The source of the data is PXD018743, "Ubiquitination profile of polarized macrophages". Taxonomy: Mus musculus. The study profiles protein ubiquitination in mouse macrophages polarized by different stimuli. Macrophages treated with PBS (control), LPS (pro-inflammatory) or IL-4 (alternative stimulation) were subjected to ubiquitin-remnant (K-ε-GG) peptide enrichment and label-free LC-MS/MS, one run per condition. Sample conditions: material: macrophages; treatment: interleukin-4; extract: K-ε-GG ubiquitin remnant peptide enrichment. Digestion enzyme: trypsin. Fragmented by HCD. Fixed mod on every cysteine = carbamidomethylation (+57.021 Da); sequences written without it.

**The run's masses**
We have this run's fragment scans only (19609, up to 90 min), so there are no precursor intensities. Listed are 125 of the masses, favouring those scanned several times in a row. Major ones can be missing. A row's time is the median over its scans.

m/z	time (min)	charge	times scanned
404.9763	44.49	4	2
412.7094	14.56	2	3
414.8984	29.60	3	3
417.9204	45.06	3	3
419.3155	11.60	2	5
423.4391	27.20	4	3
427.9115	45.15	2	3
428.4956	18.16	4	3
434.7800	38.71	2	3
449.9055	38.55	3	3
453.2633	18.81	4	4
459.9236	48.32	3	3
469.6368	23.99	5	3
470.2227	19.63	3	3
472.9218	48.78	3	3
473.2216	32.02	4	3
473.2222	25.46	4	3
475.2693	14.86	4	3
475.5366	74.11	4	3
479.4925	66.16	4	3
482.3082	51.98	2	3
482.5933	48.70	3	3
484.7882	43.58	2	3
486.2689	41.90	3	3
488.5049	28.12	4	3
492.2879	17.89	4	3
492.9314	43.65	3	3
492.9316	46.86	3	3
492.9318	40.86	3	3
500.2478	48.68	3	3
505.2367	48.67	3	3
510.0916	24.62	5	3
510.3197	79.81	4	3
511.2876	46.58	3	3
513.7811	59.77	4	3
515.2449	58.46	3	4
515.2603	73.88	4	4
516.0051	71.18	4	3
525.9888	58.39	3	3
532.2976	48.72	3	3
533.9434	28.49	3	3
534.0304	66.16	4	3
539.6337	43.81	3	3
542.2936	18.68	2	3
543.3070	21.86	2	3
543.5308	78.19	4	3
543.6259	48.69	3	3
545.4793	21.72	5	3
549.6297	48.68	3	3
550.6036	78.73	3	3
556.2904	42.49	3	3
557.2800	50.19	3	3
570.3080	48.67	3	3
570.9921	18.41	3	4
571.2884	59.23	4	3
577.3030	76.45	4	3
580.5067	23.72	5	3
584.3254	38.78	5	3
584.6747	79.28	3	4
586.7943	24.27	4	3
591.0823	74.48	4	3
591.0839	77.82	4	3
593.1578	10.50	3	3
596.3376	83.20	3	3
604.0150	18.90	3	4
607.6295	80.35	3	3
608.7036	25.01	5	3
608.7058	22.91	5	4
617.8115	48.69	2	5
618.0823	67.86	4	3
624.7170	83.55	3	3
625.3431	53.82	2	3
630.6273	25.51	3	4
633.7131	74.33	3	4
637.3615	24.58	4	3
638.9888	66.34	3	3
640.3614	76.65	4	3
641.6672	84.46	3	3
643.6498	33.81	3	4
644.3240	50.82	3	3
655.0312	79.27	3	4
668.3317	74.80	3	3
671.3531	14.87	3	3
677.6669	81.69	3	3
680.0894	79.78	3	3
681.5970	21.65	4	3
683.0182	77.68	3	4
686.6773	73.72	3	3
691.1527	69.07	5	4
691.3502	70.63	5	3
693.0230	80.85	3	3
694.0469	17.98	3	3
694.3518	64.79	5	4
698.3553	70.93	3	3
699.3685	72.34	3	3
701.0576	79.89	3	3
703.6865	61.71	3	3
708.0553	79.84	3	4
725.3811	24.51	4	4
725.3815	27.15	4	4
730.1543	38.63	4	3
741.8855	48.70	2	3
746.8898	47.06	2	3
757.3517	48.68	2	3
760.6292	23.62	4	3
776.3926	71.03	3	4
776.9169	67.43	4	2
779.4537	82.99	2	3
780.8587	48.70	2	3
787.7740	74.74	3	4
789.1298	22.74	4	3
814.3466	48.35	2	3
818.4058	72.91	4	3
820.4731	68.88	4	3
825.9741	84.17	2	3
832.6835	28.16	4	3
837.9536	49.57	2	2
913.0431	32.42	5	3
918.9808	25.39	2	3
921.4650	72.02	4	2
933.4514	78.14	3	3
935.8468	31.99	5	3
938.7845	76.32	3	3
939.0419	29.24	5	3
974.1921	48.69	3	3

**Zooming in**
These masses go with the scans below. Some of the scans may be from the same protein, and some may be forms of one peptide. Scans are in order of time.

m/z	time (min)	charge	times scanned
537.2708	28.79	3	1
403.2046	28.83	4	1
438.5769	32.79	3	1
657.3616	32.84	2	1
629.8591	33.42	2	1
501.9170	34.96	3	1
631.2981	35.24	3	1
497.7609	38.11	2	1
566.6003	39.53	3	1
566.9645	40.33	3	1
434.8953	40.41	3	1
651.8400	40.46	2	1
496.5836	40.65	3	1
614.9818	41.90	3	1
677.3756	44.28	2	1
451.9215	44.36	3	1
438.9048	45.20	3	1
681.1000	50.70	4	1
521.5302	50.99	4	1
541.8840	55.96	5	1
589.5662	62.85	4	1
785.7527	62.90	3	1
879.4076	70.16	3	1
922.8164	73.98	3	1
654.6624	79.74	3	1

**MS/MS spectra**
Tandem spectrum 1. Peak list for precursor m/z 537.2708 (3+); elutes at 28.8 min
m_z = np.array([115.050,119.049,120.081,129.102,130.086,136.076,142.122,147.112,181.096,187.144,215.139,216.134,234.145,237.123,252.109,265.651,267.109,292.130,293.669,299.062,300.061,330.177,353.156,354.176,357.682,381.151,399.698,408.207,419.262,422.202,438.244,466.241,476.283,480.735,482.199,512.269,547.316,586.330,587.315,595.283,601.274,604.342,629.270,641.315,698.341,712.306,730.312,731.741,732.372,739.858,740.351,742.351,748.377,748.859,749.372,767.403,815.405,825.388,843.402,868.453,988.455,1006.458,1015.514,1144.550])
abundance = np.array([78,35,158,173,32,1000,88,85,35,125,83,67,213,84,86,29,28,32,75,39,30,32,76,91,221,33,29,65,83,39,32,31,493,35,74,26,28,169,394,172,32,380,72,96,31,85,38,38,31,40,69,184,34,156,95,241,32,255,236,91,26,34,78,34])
Labelled peaks: {"y1": 147.11, "y2": 234.15, "y3": 476.28, "y4": 604.34, "y5": 767.40, "y6": 868.45, "y7": 1015.51, "y8": 1144.55, "y9²⁺": 641.32, "y10²⁺": 698.34, "y11²⁺": 748.86, "b2": 215.14, "b4": 466.24, "b5": 595.28, "b6": 742.35, "b7": 843.40, "b7²⁺": 422.20, "b8": 1006.46, "y1-H2O": 129.10, "y1-NH3": 130.09, "y2-H2O": 216.13, "y4-H2O": 586.33, "y4-NH3": 587.32, "y4-H2O²⁺": 293.67, "y11-H2O²⁺": 739.86, "y11-NH3²⁺": 740.35, "b7-H2O": 825.39, "b8-H2O": 988.46, "a2": 187.14, "a4": 438.24, "a7": 815.41, "internal NH": 252.11, "internal HE": 267.11, "internal YQ": 292.13, "internal K[GG]S": 330.18, "internal TNH": 353.16, "internal NHE": 381.15, "internal TNHE": 482.20, "imm F": 120.08, "imm Y": 136.08}
Candidate sequences: {"LTNHEFTYQK[GG]SK": "very high, 99%"}
Protein: Ras GTPase-activating protein 3 (Rasa3, Q60790)

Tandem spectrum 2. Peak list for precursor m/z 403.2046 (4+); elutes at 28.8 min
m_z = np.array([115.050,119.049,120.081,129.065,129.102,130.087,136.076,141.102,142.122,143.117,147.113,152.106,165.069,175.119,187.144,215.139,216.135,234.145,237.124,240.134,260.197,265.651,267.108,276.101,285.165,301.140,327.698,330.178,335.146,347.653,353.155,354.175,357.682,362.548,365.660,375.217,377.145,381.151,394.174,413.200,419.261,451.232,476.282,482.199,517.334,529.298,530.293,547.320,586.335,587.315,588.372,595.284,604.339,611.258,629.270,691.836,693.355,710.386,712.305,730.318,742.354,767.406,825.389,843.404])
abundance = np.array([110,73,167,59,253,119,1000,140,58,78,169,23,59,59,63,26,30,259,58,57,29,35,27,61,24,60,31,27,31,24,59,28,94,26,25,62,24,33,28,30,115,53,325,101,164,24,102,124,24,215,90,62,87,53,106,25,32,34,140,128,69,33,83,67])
The same neutral mass as scan 1, in a different charge state and at about the same time. Shared peaks include that scan's b5, b6, b7, y1, y2, y3, y4 and y5.
Labelled peaks: {"y1": 147.11, "y2": 234.15, "y3": 476.28, "y4": 604.34, "y5": 767.41, "b2": 215.14, "b5": 595.28, "b6": 742.35, "b7": 843.40, "y1-H2O": 129.10, "y1-NH3": 130.09, "y2-H2O": 216.14, "y4-H2O": 586.34, "y4-NH3": 587.32, "b7-H2O": 825.39, "b7-H2O²⁺": 413.20, "a2": 187.14, "internal HE": 267.11, "internal K[GG]S": 330.18, "internal TNH-H2O": 335.15, "internal TNH": 353.16, "internal NHE": 381.15, "internal TNHE": 482.20, "imm F": 120.08, "imm Y": 136.08}
Candidate sequences: {"LTNHEFTYQK[GG]SK": "very high, 99%"}
Protein: Ras GTPase-activating protein 3 (Rasa3, Q60790)

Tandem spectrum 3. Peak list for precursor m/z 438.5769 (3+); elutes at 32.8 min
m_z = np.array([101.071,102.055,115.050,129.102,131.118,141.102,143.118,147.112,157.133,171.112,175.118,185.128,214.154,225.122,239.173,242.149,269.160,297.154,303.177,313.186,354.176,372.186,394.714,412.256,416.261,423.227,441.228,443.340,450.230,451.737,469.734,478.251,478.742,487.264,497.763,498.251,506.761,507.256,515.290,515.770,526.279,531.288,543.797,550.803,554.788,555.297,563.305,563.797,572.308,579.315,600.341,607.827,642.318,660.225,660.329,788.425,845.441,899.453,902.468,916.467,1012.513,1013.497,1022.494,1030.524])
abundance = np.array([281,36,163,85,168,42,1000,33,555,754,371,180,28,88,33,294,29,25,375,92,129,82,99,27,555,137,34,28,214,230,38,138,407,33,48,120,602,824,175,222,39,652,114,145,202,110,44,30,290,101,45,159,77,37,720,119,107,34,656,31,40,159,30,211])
Labelled peaks: {"y1": 175.12, "y2": 303.18, "y3": 416.26, "y4": 531.29, "y5": 660.33, "y6": 902.47, "y6²⁺": 451.74, "y7": 1030.52, "y7²⁺": 515.77, "y8²⁺": 572.31, "y9²⁺": 607.83, "b2": 171.11, "b4": 412.26, "y5-H2O": 642.32, "y7-H2O": 1012.51, "y7-NH3": 1013.50, "y7-H2O²⁺": 506.76, "y7-NH3²⁺": 507.26, "y8-H2O²⁺": 563.31, "y8-NH3²⁺": 563.80, "b8-NH3²⁺": 497.76, "a2": 143.12, "internal AI-CO": 157.13, "internal AI": 185.13, "internal IQ-CO": 214.15, "internal IQ": 242.15, "internal AIQ": 313.19, "internal K[GG]E-H2O": 354.18, "internal K[GG]E": 372.19, "imm Q": 101.07, "imm E": 102.06}
Candidate sequences: {"VAIQK[GG]EDLQR": "very high, 99%"}
Protein: Ras GTPase-activating protein 3 (Rasa3, Q60790)

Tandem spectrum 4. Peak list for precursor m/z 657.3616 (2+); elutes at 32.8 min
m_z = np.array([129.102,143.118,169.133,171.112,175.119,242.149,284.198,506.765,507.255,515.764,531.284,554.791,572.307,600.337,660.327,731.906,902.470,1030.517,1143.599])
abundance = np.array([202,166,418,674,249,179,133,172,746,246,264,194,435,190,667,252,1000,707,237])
The same neutral mass as scan 3, at another charge and at about the same time. The peaks in common include that scan's b2, y1, y4, y5, y6, y7, y7²⁺ and y8²⁺.
Labelled peaks: {"y1": 175.12, "y4": 531.28, "y5": 660.33, "y6": 902.47, "y7": 1030.52, "y7²⁺": 515.76, "y8": 1143.60, "y8²⁺": 572.31, "b2": 171.11, "b3": 284.20, "y7-H2O²⁺": 506.77, "y7-NH3²⁺": 507.26, "a2": 143.12, "internal IQ": 242.15}
Candidate sequences: {"VAIQK[GG]EDLQR": "very high, 99%"}
Protein: Ras GTPase-activating protein 3 (Rasa3, Q60790)

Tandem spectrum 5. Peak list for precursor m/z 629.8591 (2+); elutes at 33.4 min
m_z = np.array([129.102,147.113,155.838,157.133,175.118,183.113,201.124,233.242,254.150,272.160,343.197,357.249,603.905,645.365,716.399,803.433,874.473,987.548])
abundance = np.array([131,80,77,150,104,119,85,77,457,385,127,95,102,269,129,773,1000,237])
Labelled peaks: {"y1": 175.12, "y4": 645.37, "y5": 716.40, "y6": 803.43, "y7": 874.47, "y8": 987.55, "b2": 201.12, "b3": 272.16, "b2-H2O": 183.11, "b3-H2O": 254.15, "internal SAIA": 343.20}
Candidate sequences: {"ISAIASAEVK[GG]R": "very high, 99%"}
Protein: Ras GTPase-activating protein 3 (Rasa3, Q60790)

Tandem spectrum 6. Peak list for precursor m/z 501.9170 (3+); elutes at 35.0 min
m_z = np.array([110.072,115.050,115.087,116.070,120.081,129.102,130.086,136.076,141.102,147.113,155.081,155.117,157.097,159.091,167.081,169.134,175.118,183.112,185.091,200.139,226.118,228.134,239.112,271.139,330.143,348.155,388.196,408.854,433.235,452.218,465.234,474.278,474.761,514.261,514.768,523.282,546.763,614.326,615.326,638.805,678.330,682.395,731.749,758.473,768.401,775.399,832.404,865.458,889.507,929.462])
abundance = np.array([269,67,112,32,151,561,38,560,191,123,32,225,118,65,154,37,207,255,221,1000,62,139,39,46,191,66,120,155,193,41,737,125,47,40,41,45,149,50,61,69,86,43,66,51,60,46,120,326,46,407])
Labelled peaks: {"y1": 175.12, "y4": 678.33, "y5": 775.40, "y5²⁺": 388.20, "y6": 832.40, "y7": 929.46, "y7²⁺": 465.23, "y8²⁺": 546.76, "y10²⁺": 638.81, "b2": 228.13, "y7-CH4SO": 865.46, "y7-CH4SO²⁺": 433.24, "y8-CH4SO²⁺": 514.77, "a2": 200.14, "internal PG": 155.08, "internal PS-CO": 157.10, "internal PS-H2O": 167.08, "internal PS": 185.09, "internal PSY-H2O": 330.14, "internal PSY": 348.16, "imm Y": 136.08}
Candidate sequences: {"NLPSYPGPNK[GG]M[Oxidation]R": "very high, 99%"}
Protein: Ras GTPase-activating protein 3 (Rasa3, Q60790)

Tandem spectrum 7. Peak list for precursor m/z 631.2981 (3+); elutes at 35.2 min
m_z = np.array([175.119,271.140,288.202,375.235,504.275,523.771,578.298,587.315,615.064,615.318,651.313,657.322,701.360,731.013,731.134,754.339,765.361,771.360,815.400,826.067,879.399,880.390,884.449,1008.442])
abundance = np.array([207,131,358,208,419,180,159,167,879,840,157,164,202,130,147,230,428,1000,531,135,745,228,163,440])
Labelled peaks: {"y1": 175.12, "y2": 288.20, "y3": 375.24, "y4": 504.28, "y5": 651.31, "y6": 765.36, "y7": 879.40, "y8": 1008.44, "b5": 657.32, "b6": 771.36, "b7": 884.45, "y5-CH4SO": 587.32, "y6-CH4SO": 701.36, "y7-CH4SO": 815.40, "b6-NH3": 754.34}
Candidate sequences: {"LK[GG]DGENLENNM[Oxidation]ESLR": "very high, 99%"}
Protein: Ras GTPase-activating protein 3 (Rasa3, Q60790)

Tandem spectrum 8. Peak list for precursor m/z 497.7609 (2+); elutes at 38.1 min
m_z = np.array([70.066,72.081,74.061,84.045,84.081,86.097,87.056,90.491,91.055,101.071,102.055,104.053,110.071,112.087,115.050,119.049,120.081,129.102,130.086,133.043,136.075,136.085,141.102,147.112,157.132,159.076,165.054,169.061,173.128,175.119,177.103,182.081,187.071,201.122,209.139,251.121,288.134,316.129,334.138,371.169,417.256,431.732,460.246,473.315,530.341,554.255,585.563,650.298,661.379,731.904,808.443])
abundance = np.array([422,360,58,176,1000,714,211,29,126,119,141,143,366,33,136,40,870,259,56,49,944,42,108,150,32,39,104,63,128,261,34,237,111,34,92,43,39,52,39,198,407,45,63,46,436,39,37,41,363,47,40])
Labelled peaks: {"y1": 175.12, "y2": 417.26, "y3": 530.34, "y4": 661.38, "y5": 808.44, "b2": 187.07, "b3": 334.14, "b2-H2O": 169.06, "b3-H2O": 316.13, "a1": 102.06, "a2": 159.08, "imm E-H2O": 84.05, "imm L/I": 86.10, "imm M": 104.05, "imm R-NH3": 112.09, "imm F": 120.08}
Candidate sequences: {"EGFMIK[GG]R": "very high, 99%"}
Protein: Ras GTPase-activating protein 3 (Rasa3, Q60790)

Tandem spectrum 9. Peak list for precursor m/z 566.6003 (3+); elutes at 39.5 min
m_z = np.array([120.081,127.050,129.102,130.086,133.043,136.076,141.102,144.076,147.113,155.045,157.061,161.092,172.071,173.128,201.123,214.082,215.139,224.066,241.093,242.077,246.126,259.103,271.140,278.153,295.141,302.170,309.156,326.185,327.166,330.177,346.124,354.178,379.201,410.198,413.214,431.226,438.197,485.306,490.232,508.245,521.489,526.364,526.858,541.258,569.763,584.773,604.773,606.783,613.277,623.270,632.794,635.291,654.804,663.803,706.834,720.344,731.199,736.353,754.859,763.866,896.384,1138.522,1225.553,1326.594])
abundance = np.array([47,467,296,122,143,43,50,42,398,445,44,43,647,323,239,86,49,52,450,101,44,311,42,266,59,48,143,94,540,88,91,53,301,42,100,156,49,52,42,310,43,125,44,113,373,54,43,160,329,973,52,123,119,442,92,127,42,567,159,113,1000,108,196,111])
Labelled peaks: {"y1": 147.11, "y2": 278.15, "y3": 379.20, "y4": 508.25, "y5": 623.27, "y6": 736.35, "y7": 896.38, "y8": 1138.52, "y8²⁺": 569.76, "y9": 1225.55, "y9²⁺": 613.28, "y10": 1326.59, "y10²⁺": 663.80, "y11²⁺": 720.34, "y12²⁺": 763.87, "b2": 172.07, "b3": 259.10, "y1-H2O": 129.10, "y1-NH3": 130.09, "y4-H2O": 490.23, "y9-NH3²⁺": 604.77, "y10-H2O²⁺": 654.80, "y12-H2O²⁺": 754.86, "b2-NH3": 155.05, "b3-H2O": 241.09, "b3-NH3": 242.08, "b4-H2O": 354.18, "a2": 144.08, "internal SL-CO": 173.13, "internal SL": 201.12, "internal LT": 215.14, "internal SLT": 302.17, "internal SK[GG]": 330.18, "internal DET": 346.12, "internal TSK[GG]-H2O": 413.21, "internal TSK[GG]": 431.23, "imm C(cam)": 133.04}
Candidate sequences: {"GNSLTSK[GG]CIDETMK": "very high, 99%"}
Protein: Ras GTPase-activating protein 3 (Rasa3, Q60790)

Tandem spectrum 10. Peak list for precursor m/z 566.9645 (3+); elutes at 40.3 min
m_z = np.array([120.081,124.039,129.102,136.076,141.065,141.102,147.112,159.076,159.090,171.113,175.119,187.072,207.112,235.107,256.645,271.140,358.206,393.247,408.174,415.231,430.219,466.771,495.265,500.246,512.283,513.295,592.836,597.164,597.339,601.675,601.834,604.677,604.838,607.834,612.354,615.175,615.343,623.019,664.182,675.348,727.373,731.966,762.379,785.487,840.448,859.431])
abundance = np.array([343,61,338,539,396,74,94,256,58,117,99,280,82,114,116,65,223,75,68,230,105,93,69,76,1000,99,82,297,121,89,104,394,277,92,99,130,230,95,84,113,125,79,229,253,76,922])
Labelled peaks: {"y1": 147.11, "y3": 358.21, "y4": 415.23, "y5": 512.28, "y5²⁺": 256.65, "y6": 675.35, "y7": 762.38, "y8": 859.43, "y8²⁺": 430.22, "b2": 171.11, "b6": 727.37, "y1-H2O": 129.10, "internal GE-CO": 159.08, "internal GE": 187.07, "internal GEAK[GG]": 500.25, "imm Y": 136.08}
Candidate sequences: {"IGEAK[GG]NLPSYPGPNK": "very high, 99%"}
Protein: Ras GTPase-activating protein 3 (Rasa3, Q60790)

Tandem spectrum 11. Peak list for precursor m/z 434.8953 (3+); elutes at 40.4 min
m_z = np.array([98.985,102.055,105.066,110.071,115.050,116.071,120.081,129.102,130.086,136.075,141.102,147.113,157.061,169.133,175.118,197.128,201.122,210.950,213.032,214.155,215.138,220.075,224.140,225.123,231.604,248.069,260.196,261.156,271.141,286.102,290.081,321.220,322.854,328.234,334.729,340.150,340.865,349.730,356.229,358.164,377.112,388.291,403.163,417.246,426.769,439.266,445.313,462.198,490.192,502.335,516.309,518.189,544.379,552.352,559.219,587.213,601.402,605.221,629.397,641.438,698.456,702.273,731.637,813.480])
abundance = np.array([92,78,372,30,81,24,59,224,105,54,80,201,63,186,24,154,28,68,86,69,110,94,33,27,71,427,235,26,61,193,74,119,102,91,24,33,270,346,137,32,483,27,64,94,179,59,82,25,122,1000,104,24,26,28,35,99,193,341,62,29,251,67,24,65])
Labelled peaks: {"y1": 147.11, "y2": 260.20, "y3": 502.34, "y4": 601.40, "y5": 698.46, "y5²⁺": 349.73, "y6": 813.48, "b2": 248.07, "b3": 377.11, "b4": 490.19, "b5": 605.22, "b6": 702.27, "y1-H2O": 129.10, "y1-NH3": 130.09, "b5-H2O": 587.21, "a2": 220.08, "a4": 462.20, "internal PV-CO": 169.13, "internal PV": 197.13, "internal CE": 290.08, "internal K[GG]L-CO": 328.23, "internal K[GG]L": 356.23, "internal CEI": 403.16, "internal PVK[GG]": 439.27, "internal CEID": 518.19, "internal PVK[GG]L": 552.35, "imm E": 102.06}
Candidate sequences: {"SCEIDPVK[GG]LK": "very high, 99%"}
Protein: Ras GTPase-activating protein 3 (Rasa3, Q60790) (or a close relative)

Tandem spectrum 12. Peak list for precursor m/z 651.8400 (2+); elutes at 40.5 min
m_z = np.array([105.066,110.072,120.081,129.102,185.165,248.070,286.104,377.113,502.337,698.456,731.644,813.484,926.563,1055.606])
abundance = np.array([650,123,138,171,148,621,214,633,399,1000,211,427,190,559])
The same neutral mass as scan 11, in a different charge state and at about the same time. The peaks in common include scan 11's b2, b3, y3, y5 and y6.
Labelled peaks: {"y3": 502.34, "y5": 698.46, "y6": 813.48, "y7": 926.56, "y8": 1055.61, "b2": 248.07, "b3": 377.11, "y1-H2O": 129.10}
Candidate sequences: {"SCEIDPVK[GG]LK": "high, 95%"}
Protein: Ras GTPase-activating protein 3 (Rasa3, Q60790) (or a close relative)

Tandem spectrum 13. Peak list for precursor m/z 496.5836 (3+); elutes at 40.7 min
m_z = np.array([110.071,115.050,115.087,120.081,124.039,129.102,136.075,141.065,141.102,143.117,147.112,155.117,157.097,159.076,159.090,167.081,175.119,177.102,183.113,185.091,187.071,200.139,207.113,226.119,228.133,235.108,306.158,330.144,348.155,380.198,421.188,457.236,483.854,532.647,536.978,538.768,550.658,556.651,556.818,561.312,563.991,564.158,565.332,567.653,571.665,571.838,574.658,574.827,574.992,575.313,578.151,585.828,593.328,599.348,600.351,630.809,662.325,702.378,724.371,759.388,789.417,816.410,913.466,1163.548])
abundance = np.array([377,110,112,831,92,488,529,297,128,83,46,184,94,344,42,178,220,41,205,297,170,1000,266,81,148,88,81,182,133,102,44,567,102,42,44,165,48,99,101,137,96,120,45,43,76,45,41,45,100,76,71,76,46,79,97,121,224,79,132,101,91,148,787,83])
Against scan 6, the neutral mass is about 16.00 Da lighter. Shared peaks include scan 6's b2 and y1. Shifted by that mass, divided by the ion's charge: that scan's y5 to 759.39, y5²⁺ to 380.20, y6 to 816.41, y7 to 913.47, y7²⁺ to 457.24.
Labelled peaks: {"y1": 175.12, "y2": 306.16, "y5": 759.39, "y5²⁺": 380.20, "y6": 816.41, "y7": 913.47, "y7²⁺": 457.24, "y8²⁺": 538.77, "y9": 1163.55, "y10²⁺": 630.81, "b2": 228.13, "a2": 200.14, "internal PSY-H2O": 330.14, "internal PSY": 348.16, "imm Y": 136.08}
Candidate sequences: {"NLPSYPGPNK[GG]MR": "very high, 99%"}
Protein: Ras GTPase-activating protein 3 (Rasa3, Q60790)

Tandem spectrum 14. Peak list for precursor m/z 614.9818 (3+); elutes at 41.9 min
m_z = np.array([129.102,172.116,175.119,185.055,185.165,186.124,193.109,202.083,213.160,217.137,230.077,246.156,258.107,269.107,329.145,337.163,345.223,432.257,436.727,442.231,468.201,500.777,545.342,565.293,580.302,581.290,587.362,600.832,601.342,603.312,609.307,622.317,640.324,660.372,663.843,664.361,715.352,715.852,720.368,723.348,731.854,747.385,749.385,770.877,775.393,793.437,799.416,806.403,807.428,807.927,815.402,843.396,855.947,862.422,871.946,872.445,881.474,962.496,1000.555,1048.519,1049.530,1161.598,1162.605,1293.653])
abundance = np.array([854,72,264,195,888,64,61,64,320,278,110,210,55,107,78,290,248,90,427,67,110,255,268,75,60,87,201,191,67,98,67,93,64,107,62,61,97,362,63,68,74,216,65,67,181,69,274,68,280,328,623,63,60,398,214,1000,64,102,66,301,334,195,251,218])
Labelled peaks: {"y1": 175.12, "y4": 432.26, "y5": 545.34, "y6": 660.37, "y7": 775.39, "y8": 872.45, "y8²⁺": 436.73, "y9²⁺": 500.78, "y11²⁺": 600.83, "y14²⁺": 807.43, "b2": 230.08, "b7": 843.40, "y15-NH3²⁺": 855.95, "a2": 202.08, "a7": 815.40, "prec-NH3³⁺": 609.31, "y14²⁺ M+1": 807.93}
Candidate sequences: {"DNGNK[GG]SLKPDDLGSLR": "very high, 98%"}
Protein: Ras GTPase-activating protein 3 (Rasa3, Q60790)

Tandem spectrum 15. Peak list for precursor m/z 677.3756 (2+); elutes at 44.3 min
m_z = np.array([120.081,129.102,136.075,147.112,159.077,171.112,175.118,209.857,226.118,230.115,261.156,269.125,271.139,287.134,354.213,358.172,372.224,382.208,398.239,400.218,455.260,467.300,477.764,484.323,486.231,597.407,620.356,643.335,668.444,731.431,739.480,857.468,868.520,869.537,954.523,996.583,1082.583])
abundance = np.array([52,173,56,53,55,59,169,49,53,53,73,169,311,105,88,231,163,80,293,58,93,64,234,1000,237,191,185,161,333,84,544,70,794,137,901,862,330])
Labelled peaks: {"y1": 175.12, "y4": 484.32, "y5": 597.41, "y6": 668.44, "y7": 739.48, "y8": 868.52, "y9": 996.58, "b2": 358.17, "b3": 486.23, "y4-NH3": 467.30}
Candidate sequences: {"DK[GG]QEAAIPLVR": "very high, 99%"}
Protein: Ras GTPase-activating protein 3 (Rasa3, Q60790)

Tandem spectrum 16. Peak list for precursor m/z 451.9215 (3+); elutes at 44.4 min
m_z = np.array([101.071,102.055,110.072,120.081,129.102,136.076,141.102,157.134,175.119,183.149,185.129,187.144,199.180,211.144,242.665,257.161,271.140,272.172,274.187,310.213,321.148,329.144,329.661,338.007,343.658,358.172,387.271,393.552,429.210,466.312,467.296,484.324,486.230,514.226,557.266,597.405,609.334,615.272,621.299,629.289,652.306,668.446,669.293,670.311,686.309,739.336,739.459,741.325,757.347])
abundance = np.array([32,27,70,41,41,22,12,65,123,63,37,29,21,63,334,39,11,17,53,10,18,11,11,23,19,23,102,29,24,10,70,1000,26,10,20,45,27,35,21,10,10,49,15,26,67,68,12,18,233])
The same neutral mass as scan 15, at another charge and at about the same time. Recurring here: that scan's b2, b3, y1, y4, y5 and y6.
Labelled peaks: {"y1": 175.12, "y2": 274.19, "y3": 387.27, "y4": 484.32, "y4²⁺": 242.67, "y5": 597.41, "y6": 668.45, "b2": 358.17, "b3": 486.23, "b4": 615.27, "b5": 686.31, "b5²⁺": 343.66, "b6": 757.35, "y2-NH3": 257.16, "y4-H2O": 466.31, "y4-NH3": 467.30, "b6-H2O": 739.34, "internal AI-CO": 157.13, "internal IP-CO": 183.15, "internal AI": 185.13, "internal IP": 211.14, "internal PLV": 310.21, "internal QEA": 329.14, "imm Q": 101.07, "imm E": 102.06}
Candidate sequences: {"DK[GG]QEAAIPLVR": "very high, 99%"}
Protein: Ras GTPase-activating protein 3 (Rasa3, Q60790)

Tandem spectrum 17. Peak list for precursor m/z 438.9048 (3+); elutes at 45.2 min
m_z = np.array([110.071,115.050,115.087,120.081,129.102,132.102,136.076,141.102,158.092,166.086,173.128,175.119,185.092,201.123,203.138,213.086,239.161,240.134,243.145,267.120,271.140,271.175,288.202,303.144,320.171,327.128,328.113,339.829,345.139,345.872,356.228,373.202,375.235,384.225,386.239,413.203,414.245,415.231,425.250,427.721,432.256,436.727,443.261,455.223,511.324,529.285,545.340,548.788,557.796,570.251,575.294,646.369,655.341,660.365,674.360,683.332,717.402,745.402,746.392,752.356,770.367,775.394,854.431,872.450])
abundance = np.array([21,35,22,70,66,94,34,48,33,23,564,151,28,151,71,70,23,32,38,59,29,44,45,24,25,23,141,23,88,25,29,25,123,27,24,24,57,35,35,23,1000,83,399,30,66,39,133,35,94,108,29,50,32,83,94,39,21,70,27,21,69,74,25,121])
Compared with scan 14, the neutral mass is about 528.23 Da lighter. Recurring here: scan 14's y1, y4, y5, y6, y7, y8 and y8²⁺.
Labelled peaks: {"y1": 175.12, "y2": 288.20, "y3": 375.24, "y4": 432.26, "y5": 545.34, "y6": 660.37, "y7": 775.39, "y8": 872.45, "y8²⁺": 436.73, "y9²⁺": 557.80, "b2": 201.12, "b3": 443.26, "b5": 655.34, "b6": 770.37, "y1-NH3": 158.09, "y2-NH3": 271.18, "y4-H2O": 414.25, "y4-NH3": 415.23, "y8-H2O": 854.43, "y8-H2O²⁺": 427.72, "y9-H2O²⁺": 548.79, "b3-H2O": 425.25, "b6-H2O": 752.36, "a2": 173.13, "internal PD-CO": 185.09, "internal PD": 213.09, "internal PDD": 328.11, "internal LK[GG]": 356.23, "internal K[GG]PD": 455.22, "internal K[GG]PDD": 570.25}
Candidate sequences: {"SLK[GG]PDDLGSLR": "very high, 99%"}
Protein: Ras GTPase-activating protein 3 (Rasa3, Q60790)

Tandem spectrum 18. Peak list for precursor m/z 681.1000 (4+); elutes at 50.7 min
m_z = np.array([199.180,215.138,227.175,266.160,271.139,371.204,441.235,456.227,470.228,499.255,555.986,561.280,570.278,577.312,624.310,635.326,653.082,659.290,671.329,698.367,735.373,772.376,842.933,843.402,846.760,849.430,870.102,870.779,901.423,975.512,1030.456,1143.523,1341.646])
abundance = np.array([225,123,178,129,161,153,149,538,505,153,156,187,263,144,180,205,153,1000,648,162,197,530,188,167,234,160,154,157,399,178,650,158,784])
Labelled peaks: {"y3": 371.20, "y4": 499.26, "y5": 659.29, "y6": 772.38, "y7": 901.42, "y8": 1030.46, "y11": 1341.65, "y11²⁺": 671.33, "y12²⁺": 735.37, "y22³⁺": 870.10, "b8²⁺": 470.23, "b10²⁺": 570.28, "b17²⁺": 975.51, "y2-H2O": 266.16, "b10-H2O²⁺": 561.28, "internal TL": 215.14, "internal PTIE": 441.24}
Candidate sequences: {"LAGM[Oxidation]HYLHVTLKPTIEEICQSHK": "very high, 99%"}
Protein: Ras GTPase-activating protein 3 (Rasa3, Q60790)

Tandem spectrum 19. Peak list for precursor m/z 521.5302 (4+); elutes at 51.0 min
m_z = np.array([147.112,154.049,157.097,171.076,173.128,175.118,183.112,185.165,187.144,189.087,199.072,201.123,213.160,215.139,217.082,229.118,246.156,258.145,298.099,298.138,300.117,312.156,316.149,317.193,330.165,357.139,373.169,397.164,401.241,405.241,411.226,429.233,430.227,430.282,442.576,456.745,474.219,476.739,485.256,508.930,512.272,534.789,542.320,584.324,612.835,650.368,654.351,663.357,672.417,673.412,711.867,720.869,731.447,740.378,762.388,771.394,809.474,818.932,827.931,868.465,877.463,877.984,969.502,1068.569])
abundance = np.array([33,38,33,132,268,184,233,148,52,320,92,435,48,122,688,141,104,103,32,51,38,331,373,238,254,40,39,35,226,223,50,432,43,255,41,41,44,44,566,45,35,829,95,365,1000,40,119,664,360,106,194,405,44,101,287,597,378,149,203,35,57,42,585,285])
Labelled peaks: {"y1": 175.12, "y2": 246.16, "y3": 317.19, "y4": 430.28, "y5": 672.42, "y6": 809.47, "y6²⁺": 405.24, "y7": 969.50, "y7²⁺": 485.26, "y8": 1068.57, "y8²⁺": 534.79, "y9²⁺": 584.32, "y10²⁺": 612.84, "y11²⁺": 663.36, "y11³⁺": 442.58, "y12²⁺": 720.87, "y13²⁺": 771.39, "y14²⁺": 827.93, "y15²⁺": 877.46, "b2": 201.12, "b3": 330.17, "b4": 429.23, "b5": 542.32, "y7-NH3²⁺": 476.74, "y11-H2O²⁺": 654.35, "y12-H2O²⁺": 711.87, "y13-H2O²⁺": 762.39, "y14-H2O²⁺": 818.93, "y15-H2O²⁺": 868.47, "b2-H2O": 183.11, "b3-H2O": 312.16, "b4-H2O": 411.23, "b7-H2O": 740.38, "a2": 173.13, "a4": 401.24, "internal GV": 157.10, "internal VI-CO": 185.17, "internal IT-CO": 187.14, "internal SE-CO": 189.09, "internal SE-H2O": 199.07, "internal VI": 213.16, "internal IT": 215.14, "internal SE": 217.08, "internal EV": 229.12, "internal TGV": 258.15, "internal CH": 298.10, "internal SEV-H2O": 298.14, "internal SEV": 316.15, "internal DTGV": 373.17, "internal VCH": 397.16}
Candidate sequences: {"LSEVITDTGVVCHK[GG]LAAR": "very high, 99%"}
Protein: Ras GTPase-activating protein 3 (Rasa3, Q60790)

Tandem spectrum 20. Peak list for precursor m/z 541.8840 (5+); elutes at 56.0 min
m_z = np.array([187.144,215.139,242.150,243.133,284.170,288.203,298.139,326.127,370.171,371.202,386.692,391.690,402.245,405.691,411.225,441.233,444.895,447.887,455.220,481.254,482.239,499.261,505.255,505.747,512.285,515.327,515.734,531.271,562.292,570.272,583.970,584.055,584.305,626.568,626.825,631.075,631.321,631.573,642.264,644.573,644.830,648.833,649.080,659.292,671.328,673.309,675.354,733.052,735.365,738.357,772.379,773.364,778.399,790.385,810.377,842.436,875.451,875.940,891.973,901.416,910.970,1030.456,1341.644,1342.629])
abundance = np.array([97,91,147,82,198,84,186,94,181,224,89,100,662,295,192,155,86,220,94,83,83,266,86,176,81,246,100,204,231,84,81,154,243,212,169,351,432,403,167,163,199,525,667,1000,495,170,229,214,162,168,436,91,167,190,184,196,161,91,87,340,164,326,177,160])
Against scan 18, this peptide measures about 15.99 Da lighter. The peaks in common include that scan's y4, y5, y6, y7, y8, y11, y11²⁺ and y12²⁺. Shifted by that mass, divided by the ion's charge: that scan's b10²⁺ to 562.29.
Labelled peaks: {"y2": 284.17, "y3": 371.20, "y4": 499.26, "y5": 659.29, "y6": 772.38, "y6²⁺": 386.69, "y7": 901.42, "y8": 1030.46, "y8²⁺": 515.73, "y11": 1341.64, "y11²⁺": 671.33, "y11³⁺": 447.89, "y12²⁺": 735.37, "y14²⁺": 842.44, "y15²⁺": 891.97, "y19³⁺": 778.40, "b3": 242.15, "b6": 673.31, "b10²⁺": 562.29, "y4-H2O": 481.25, "y4-NH3": 482.24, "y5-NH3": 642.26, "internal GMH": 326.13, "internal PTIE": 441.23, "internal PTIEE": 570.27}
Candidate sequences: {"LAGMHYLHVTLKPTIEEICQSHK": "very high, 98%"}
Protein: Ras GTPase-activating protein 3 (Rasa3, Q60790)

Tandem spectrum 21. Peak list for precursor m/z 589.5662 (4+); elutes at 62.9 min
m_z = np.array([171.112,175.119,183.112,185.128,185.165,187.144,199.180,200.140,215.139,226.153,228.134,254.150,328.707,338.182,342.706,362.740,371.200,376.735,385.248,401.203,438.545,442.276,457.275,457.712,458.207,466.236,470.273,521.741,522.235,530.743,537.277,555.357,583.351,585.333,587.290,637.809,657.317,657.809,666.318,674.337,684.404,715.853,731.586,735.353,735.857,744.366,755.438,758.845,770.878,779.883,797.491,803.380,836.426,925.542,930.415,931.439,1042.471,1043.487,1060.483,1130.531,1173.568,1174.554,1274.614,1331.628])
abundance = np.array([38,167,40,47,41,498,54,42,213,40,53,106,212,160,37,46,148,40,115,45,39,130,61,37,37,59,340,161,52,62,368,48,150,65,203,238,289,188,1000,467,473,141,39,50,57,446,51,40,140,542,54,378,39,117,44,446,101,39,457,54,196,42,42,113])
Labelled peaks: {"y1": 175.12, "y2": 338.18, "y3": 466.24, "y4": 537.28, "y5": 674.34, "y6": 803.38, "y7": 931.44, "y8": 1060.48, "y8²⁺": 530.74, "y9": 1173.57, "y9²⁺": 587.29, "y10": 1274.61, "y10²⁺": 637.81, "y11": 1331.63, "y11²⁺": 666.32, "y12²⁺": 715.85, "y13²⁺": 744.37, "y14²⁺": 779.88, "y15²⁺": 836.43, "b2": 215.14, "b3": 457.28, "b4": 585.33, "b5": 684.40, "b5²⁺": 342.71, "b6": 797.49, "b8": 925.54, "y5-NH3": 657.32, "y7-NH3²⁺": 457.71, "y8-H2O": 1042.47, "y8-H2O²⁺": 521.74, "y8-NH3²⁺": 522.24, "y11-NH3²⁺": 657.81, "y13-H2O²⁺": 735.35, "y13-NH3²⁺": 735.86, "y14-H2O²⁺": 770.88, "a2": 187.14, "internal IA": 185.13, "internal QV-CO": 200.14, "internal QV": 228.13, "internal K[GG]Q": 371.20, "internal GTLE": 401.20, "internal K[GG]QV": 470.27}
Candidate sequences: {"TLK[GG]QVIAGVGTLEQEHAQYR": "very high, 99%"}
Protein: Ras GTPase-activating protein 3 (Rasa3, Q60790)

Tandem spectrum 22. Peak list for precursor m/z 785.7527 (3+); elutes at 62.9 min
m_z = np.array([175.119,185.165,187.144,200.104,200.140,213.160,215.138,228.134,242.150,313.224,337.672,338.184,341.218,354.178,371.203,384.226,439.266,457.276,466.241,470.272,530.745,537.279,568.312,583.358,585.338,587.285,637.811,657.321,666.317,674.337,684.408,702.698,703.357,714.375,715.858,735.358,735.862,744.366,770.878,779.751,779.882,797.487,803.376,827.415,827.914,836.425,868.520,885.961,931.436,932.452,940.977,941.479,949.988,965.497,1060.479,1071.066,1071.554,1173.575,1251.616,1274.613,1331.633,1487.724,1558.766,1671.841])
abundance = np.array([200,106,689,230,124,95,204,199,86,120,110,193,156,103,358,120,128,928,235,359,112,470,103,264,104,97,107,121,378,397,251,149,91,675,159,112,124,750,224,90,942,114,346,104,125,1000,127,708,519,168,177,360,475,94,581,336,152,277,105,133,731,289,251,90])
The same neutral mass as scan 21, in a different charge state and at about the same time. Shared peaks include that scan's y10, y10²⁺, y11, y11²⁺, y12²⁺, y13²⁺, y14²⁺ and y15²⁺.
Labelled peaks: {"y1": 175.12, "y2": 338.18, "y3": 466.24, "y4": 537.28, "y5": 674.34, "y5²⁺": 337.67, "y6": 803.38, "y7": 931.44, "y8": 1060.48, "y8²⁺": 530.75, "y9": 1173.58, "y9²⁺": 587.29, "y10": 1274.61, "y10²⁺": 637.81, "y11": 1331.63, "y11²⁺": 666.32, "y12²⁺": 715.86, "y13": 1487.72, "y13²⁺": 744.37, "y14": 1558.77, "y14²⁺": 779.88, "y15": 1671.84, "y15²⁺": 836.43, "y16²⁺": 885.96, "y17²⁺": 949.99, "y18²⁺": 1071.07, "y18³⁺": 714.38, "b2": 215.14, "b3": 457.28, "b4": 585.34, "b5": 684.41, "b6": 797.49, "b7": 868.52, "y5-NH3": 657.32, "y13-H2O²⁺": 735.36, "y13-NH3²⁺": 735.86, "y14-H2O²⁺": 770.88, "y15-H2O²⁺": 827.42, "y15-NH3²⁺": 827.91, "y17-H2O²⁺": 940.98, "y17-NH3²⁺": 941.48, "b3-H2O": 439.27, "b4-NH3": 568.31, "a2": 187.14, "prec-H2O³⁺": 779.75, "internal VI-CO": 185.17, "internal AQ": 200.10, "internal QV-CO": 200.14, "internal VI": 213.16, "internal QV": 228.13, "internal IAG": 242.15, "internal QVI": 341.22, "internal K[GG]Q": 371.20, "internal K[GG]QV": 470.27, "internal LK[GG]QV": 583.36}
Candidate sequences: {"TLK[GG]QVIAGVGTLEQEHAQYR": "very high, 99%"}
Protein: Ras GTPase-activating protein 3 (Rasa3, Q60790)

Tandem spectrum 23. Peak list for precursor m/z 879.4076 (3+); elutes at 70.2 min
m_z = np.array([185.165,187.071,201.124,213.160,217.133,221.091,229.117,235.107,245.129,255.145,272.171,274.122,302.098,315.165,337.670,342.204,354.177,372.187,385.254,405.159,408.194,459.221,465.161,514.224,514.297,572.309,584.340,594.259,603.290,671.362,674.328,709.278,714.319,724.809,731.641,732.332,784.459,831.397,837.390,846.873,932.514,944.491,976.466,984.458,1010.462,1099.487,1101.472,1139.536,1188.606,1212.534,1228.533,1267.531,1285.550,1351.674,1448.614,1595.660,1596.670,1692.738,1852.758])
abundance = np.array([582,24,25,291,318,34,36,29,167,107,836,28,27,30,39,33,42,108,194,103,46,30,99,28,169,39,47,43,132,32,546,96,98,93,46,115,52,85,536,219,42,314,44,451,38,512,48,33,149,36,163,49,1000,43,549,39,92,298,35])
Labelled peaks: {"y2": 272.17, "y3": 385.25, "y4": 514.30, "y5": 674.33, "y5²⁺": 337.67, "y6": 837.39, "y7": 984.46, "y8": 1099.49, "y9": 1228.53, "y10": 1285.55, "y11": 1448.61, "y11²⁺": 724.81, "y12": 1595.66, "y13": 1692.74, "y13²⁺": 846.87, "y14": 1852.76, "y18²⁺": 1212.53, "b2": 213.16, "b3": 342.20, "b4": 584.34, "b5": 671.36, "b6": 784.46, "b7": 944.49, "b9": 1188.61, "b10": 1351.67, "y2-NH3": 255.15, "y10-H2O": 1267.53, "a2": 185.17, "internal GE": 187.07, "internal SL": 201.12, "internal PF-CO": 217.13, "internal YG": 221.09, "internal VE": 229.12, "internal PF": 245.13, "internal LC": 274.12, "internal GED": 302.10, "internal EK[GG]-H2O": 354.18, "internal EK[GG]": 372.19, "internal CPF": 405.16, "internal PFY": 408.19, "internal EK[GG]S": 459.22, "internal YGED": 465.16, "internal PFYGE": 594.26, "internal K[GG]SLC": 603.29, "internal PFYGED": 709.28}
Candidate sequences: {"IVEK[GG]SLCPFYGEDFYCEIPR": "very high, 99%"}
Protein: Ras GTPase-activating protein 3 (Rasa3, Q60790)

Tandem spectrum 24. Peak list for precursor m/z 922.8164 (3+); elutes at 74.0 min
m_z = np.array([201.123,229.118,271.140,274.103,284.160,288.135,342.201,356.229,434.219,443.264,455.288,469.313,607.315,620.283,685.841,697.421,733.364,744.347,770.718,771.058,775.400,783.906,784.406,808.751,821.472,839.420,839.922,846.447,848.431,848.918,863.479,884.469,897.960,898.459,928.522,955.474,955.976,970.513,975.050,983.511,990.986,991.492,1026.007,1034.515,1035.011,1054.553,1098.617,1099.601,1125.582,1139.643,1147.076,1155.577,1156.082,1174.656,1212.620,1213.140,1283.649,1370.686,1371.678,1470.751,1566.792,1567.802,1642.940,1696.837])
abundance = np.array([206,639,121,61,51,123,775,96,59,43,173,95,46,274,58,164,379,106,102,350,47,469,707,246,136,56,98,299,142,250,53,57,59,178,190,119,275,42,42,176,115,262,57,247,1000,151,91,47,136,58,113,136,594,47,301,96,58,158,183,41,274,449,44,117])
Labelled peaks: {"y3": 434.22, "y5": 620.28, "y6": 733.36, "y7": 846.45, "y8": 983.51, "y9": 1054.55, "y10": 1125.58, "y11": 1212.62, "y12": 1283.65, "y13": 1370.69, "y13²⁺": 685.84, "y15": 1566.79, "y15²⁺": 783.91, "y16²⁺": 848.43, "y17²⁺": 897.96, "y18²⁺": 955.47, "y19²⁺": 990.99, "y20²⁺": 1034.52, "y21²⁺": 1155.58, "b2": 229.12, "b3": 342.20, "b4": 455.29, "b5": 697.42, "b8": 970.51, "y15-NH3²⁺": 775.40, "y16-H2O²⁺": 839.42, "y16-NH3²⁺": 839.92, "y20-NH3²⁺": 1026.01, "y21-NH3²⁺": 1147.08, "a2": 201.12, "internal SAD": 274.10, "internal PVS": 284.16, "internal LK[GG]": 356.23, "internal LLK[GG]": 469.31, "y15²⁺ M+1": 784.41, "y17²⁺ M+1": 898.46, "y18²⁺ M+1": 955.98, "y19²⁺ M+1": 991.49, "y20²⁺ M+1": 1035.01, "y21²⁺ M+1": 1156.08, "y13 M+1": 1371.68, "y15 M+1": 1567.80}
Candidate sequences: {"DLLLK[GG]SADVEPVSASAAHILGEVCR as its M+2 isotope": "very high, 99%"}
Protein: Ras GTPase-activating protein 3 (Rasa3, Q60790)

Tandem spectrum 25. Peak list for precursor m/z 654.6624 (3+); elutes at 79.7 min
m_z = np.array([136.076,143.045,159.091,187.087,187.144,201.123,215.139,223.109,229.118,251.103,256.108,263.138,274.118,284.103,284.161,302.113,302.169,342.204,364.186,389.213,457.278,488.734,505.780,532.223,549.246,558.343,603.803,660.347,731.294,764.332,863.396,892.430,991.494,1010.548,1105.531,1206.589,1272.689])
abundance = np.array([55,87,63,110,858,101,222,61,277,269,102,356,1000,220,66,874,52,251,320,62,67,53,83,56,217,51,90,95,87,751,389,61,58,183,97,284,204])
Labelled peaks: {"y3": 389.21, "y4": 549.25, "y6": 764.33, "y7": 863.40, "y8": 1105.53, "y9": 1206.59, "y9²⁺": 603.80, "y10²⁺": 660.35, "b2": 302.11, "y4-NH3": 532.22, "b2-H2O": 284.10, "a2": 274.12, "internal LT-CO": 187.14, "internal ID-CO": 201.12, "internal LT": 215.14, "internal ID": 229.12, "internal IDI": 342.20, "internal LTK[GG]": 457.28, "imm W": 159.09}
Candidate sequences: {"DWIDILTK[GG]VSQCNQK": "very high, 99%"}
Protein: Ras GTPase-activating protein 3 (Rasa3, Q60790)

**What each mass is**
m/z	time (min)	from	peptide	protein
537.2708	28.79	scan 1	LTNHEFTYQK[GG]SK	Rasa3
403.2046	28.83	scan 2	LTNHEFTYQK[GG]SK	Rasa3
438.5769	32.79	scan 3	VAIQK[GG]EDLQR	Rasa3
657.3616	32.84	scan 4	VAIQK[GG]EDLQR	Rasa3
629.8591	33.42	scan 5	ISAIASAEVK[GG]R	Rasa3
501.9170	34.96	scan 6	NLPSYPGPNK[GG]M[Oxidation]R	Rasa3
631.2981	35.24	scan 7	LK[GG]DGENLENNM[Oxidation]ESLR	Rasa3
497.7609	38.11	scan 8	EGFMIK[GG]R	Rasa3
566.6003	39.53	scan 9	GNSLTSK[GG]CIDETMK	Rasa3
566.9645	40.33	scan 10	IGEAK[GG]NLPSYPGPNK	Rasa3
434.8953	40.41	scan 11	SCEIDPVK[GG]LK	Rasa3 (or a close relative)
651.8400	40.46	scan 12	SCEIDPVK[GG]LK	Rasa3 (or a close relative)
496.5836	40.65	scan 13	NLPSYPGPNK[GG]MR	Rasa3
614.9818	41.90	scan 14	DNGNK[GG]SLKPDDLGSLR	Rasa3
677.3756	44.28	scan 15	DK[GG]QEAAIPLVR	Rasa3
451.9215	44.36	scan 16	DK[GG]QEAAIPLVR	Rasa3
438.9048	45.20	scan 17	SLK[GG]PDDLGSLR	Rasa3
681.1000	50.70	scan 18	LAGM[Oxidation]HYLHVTLKPTIEEICQSHK	Rasa3
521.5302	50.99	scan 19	LSEVITDTGVVCHK[GG]LAAR	Rasa3
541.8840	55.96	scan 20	LAGMHYLHVTLKPTIEEICQSHK	Rasa3
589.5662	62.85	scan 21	TLK[GG]QVIAGVGTLEQEHAQYR	Rasa3
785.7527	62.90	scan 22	TLK[GG]QVIAGVGTLEQEHAQYR	Rasa3
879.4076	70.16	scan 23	IVEK[GG]SLCPFYGEDFYCEIPR	Rasa3
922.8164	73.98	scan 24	DLLLK[GG]SADVEPVSASAAHILGEVCR as its M+2 isotope	Rasa3
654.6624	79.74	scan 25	DWIDILTK[GG]VSQCNQK	Rasa3

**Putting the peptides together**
- Scans 1, 2, 3, 4, 5, 6, 7, 8, 9, 10, 11, 12, 13, 14, 15, 16, 17, 18, 19, 20, 21, 22, 23, 24 and 25: 18 peptides of Ras GTPase-activating protein 3 (Rasa3, Q60790). These scans cover residues 18-34, 52-71, 95-104, 133-150, 269-284, 305-340, 352-362, 372-431, 580-586, 605-616, 667-681 and 779-798 of its 834 residues. 1 of the peptides could also come from a close relative.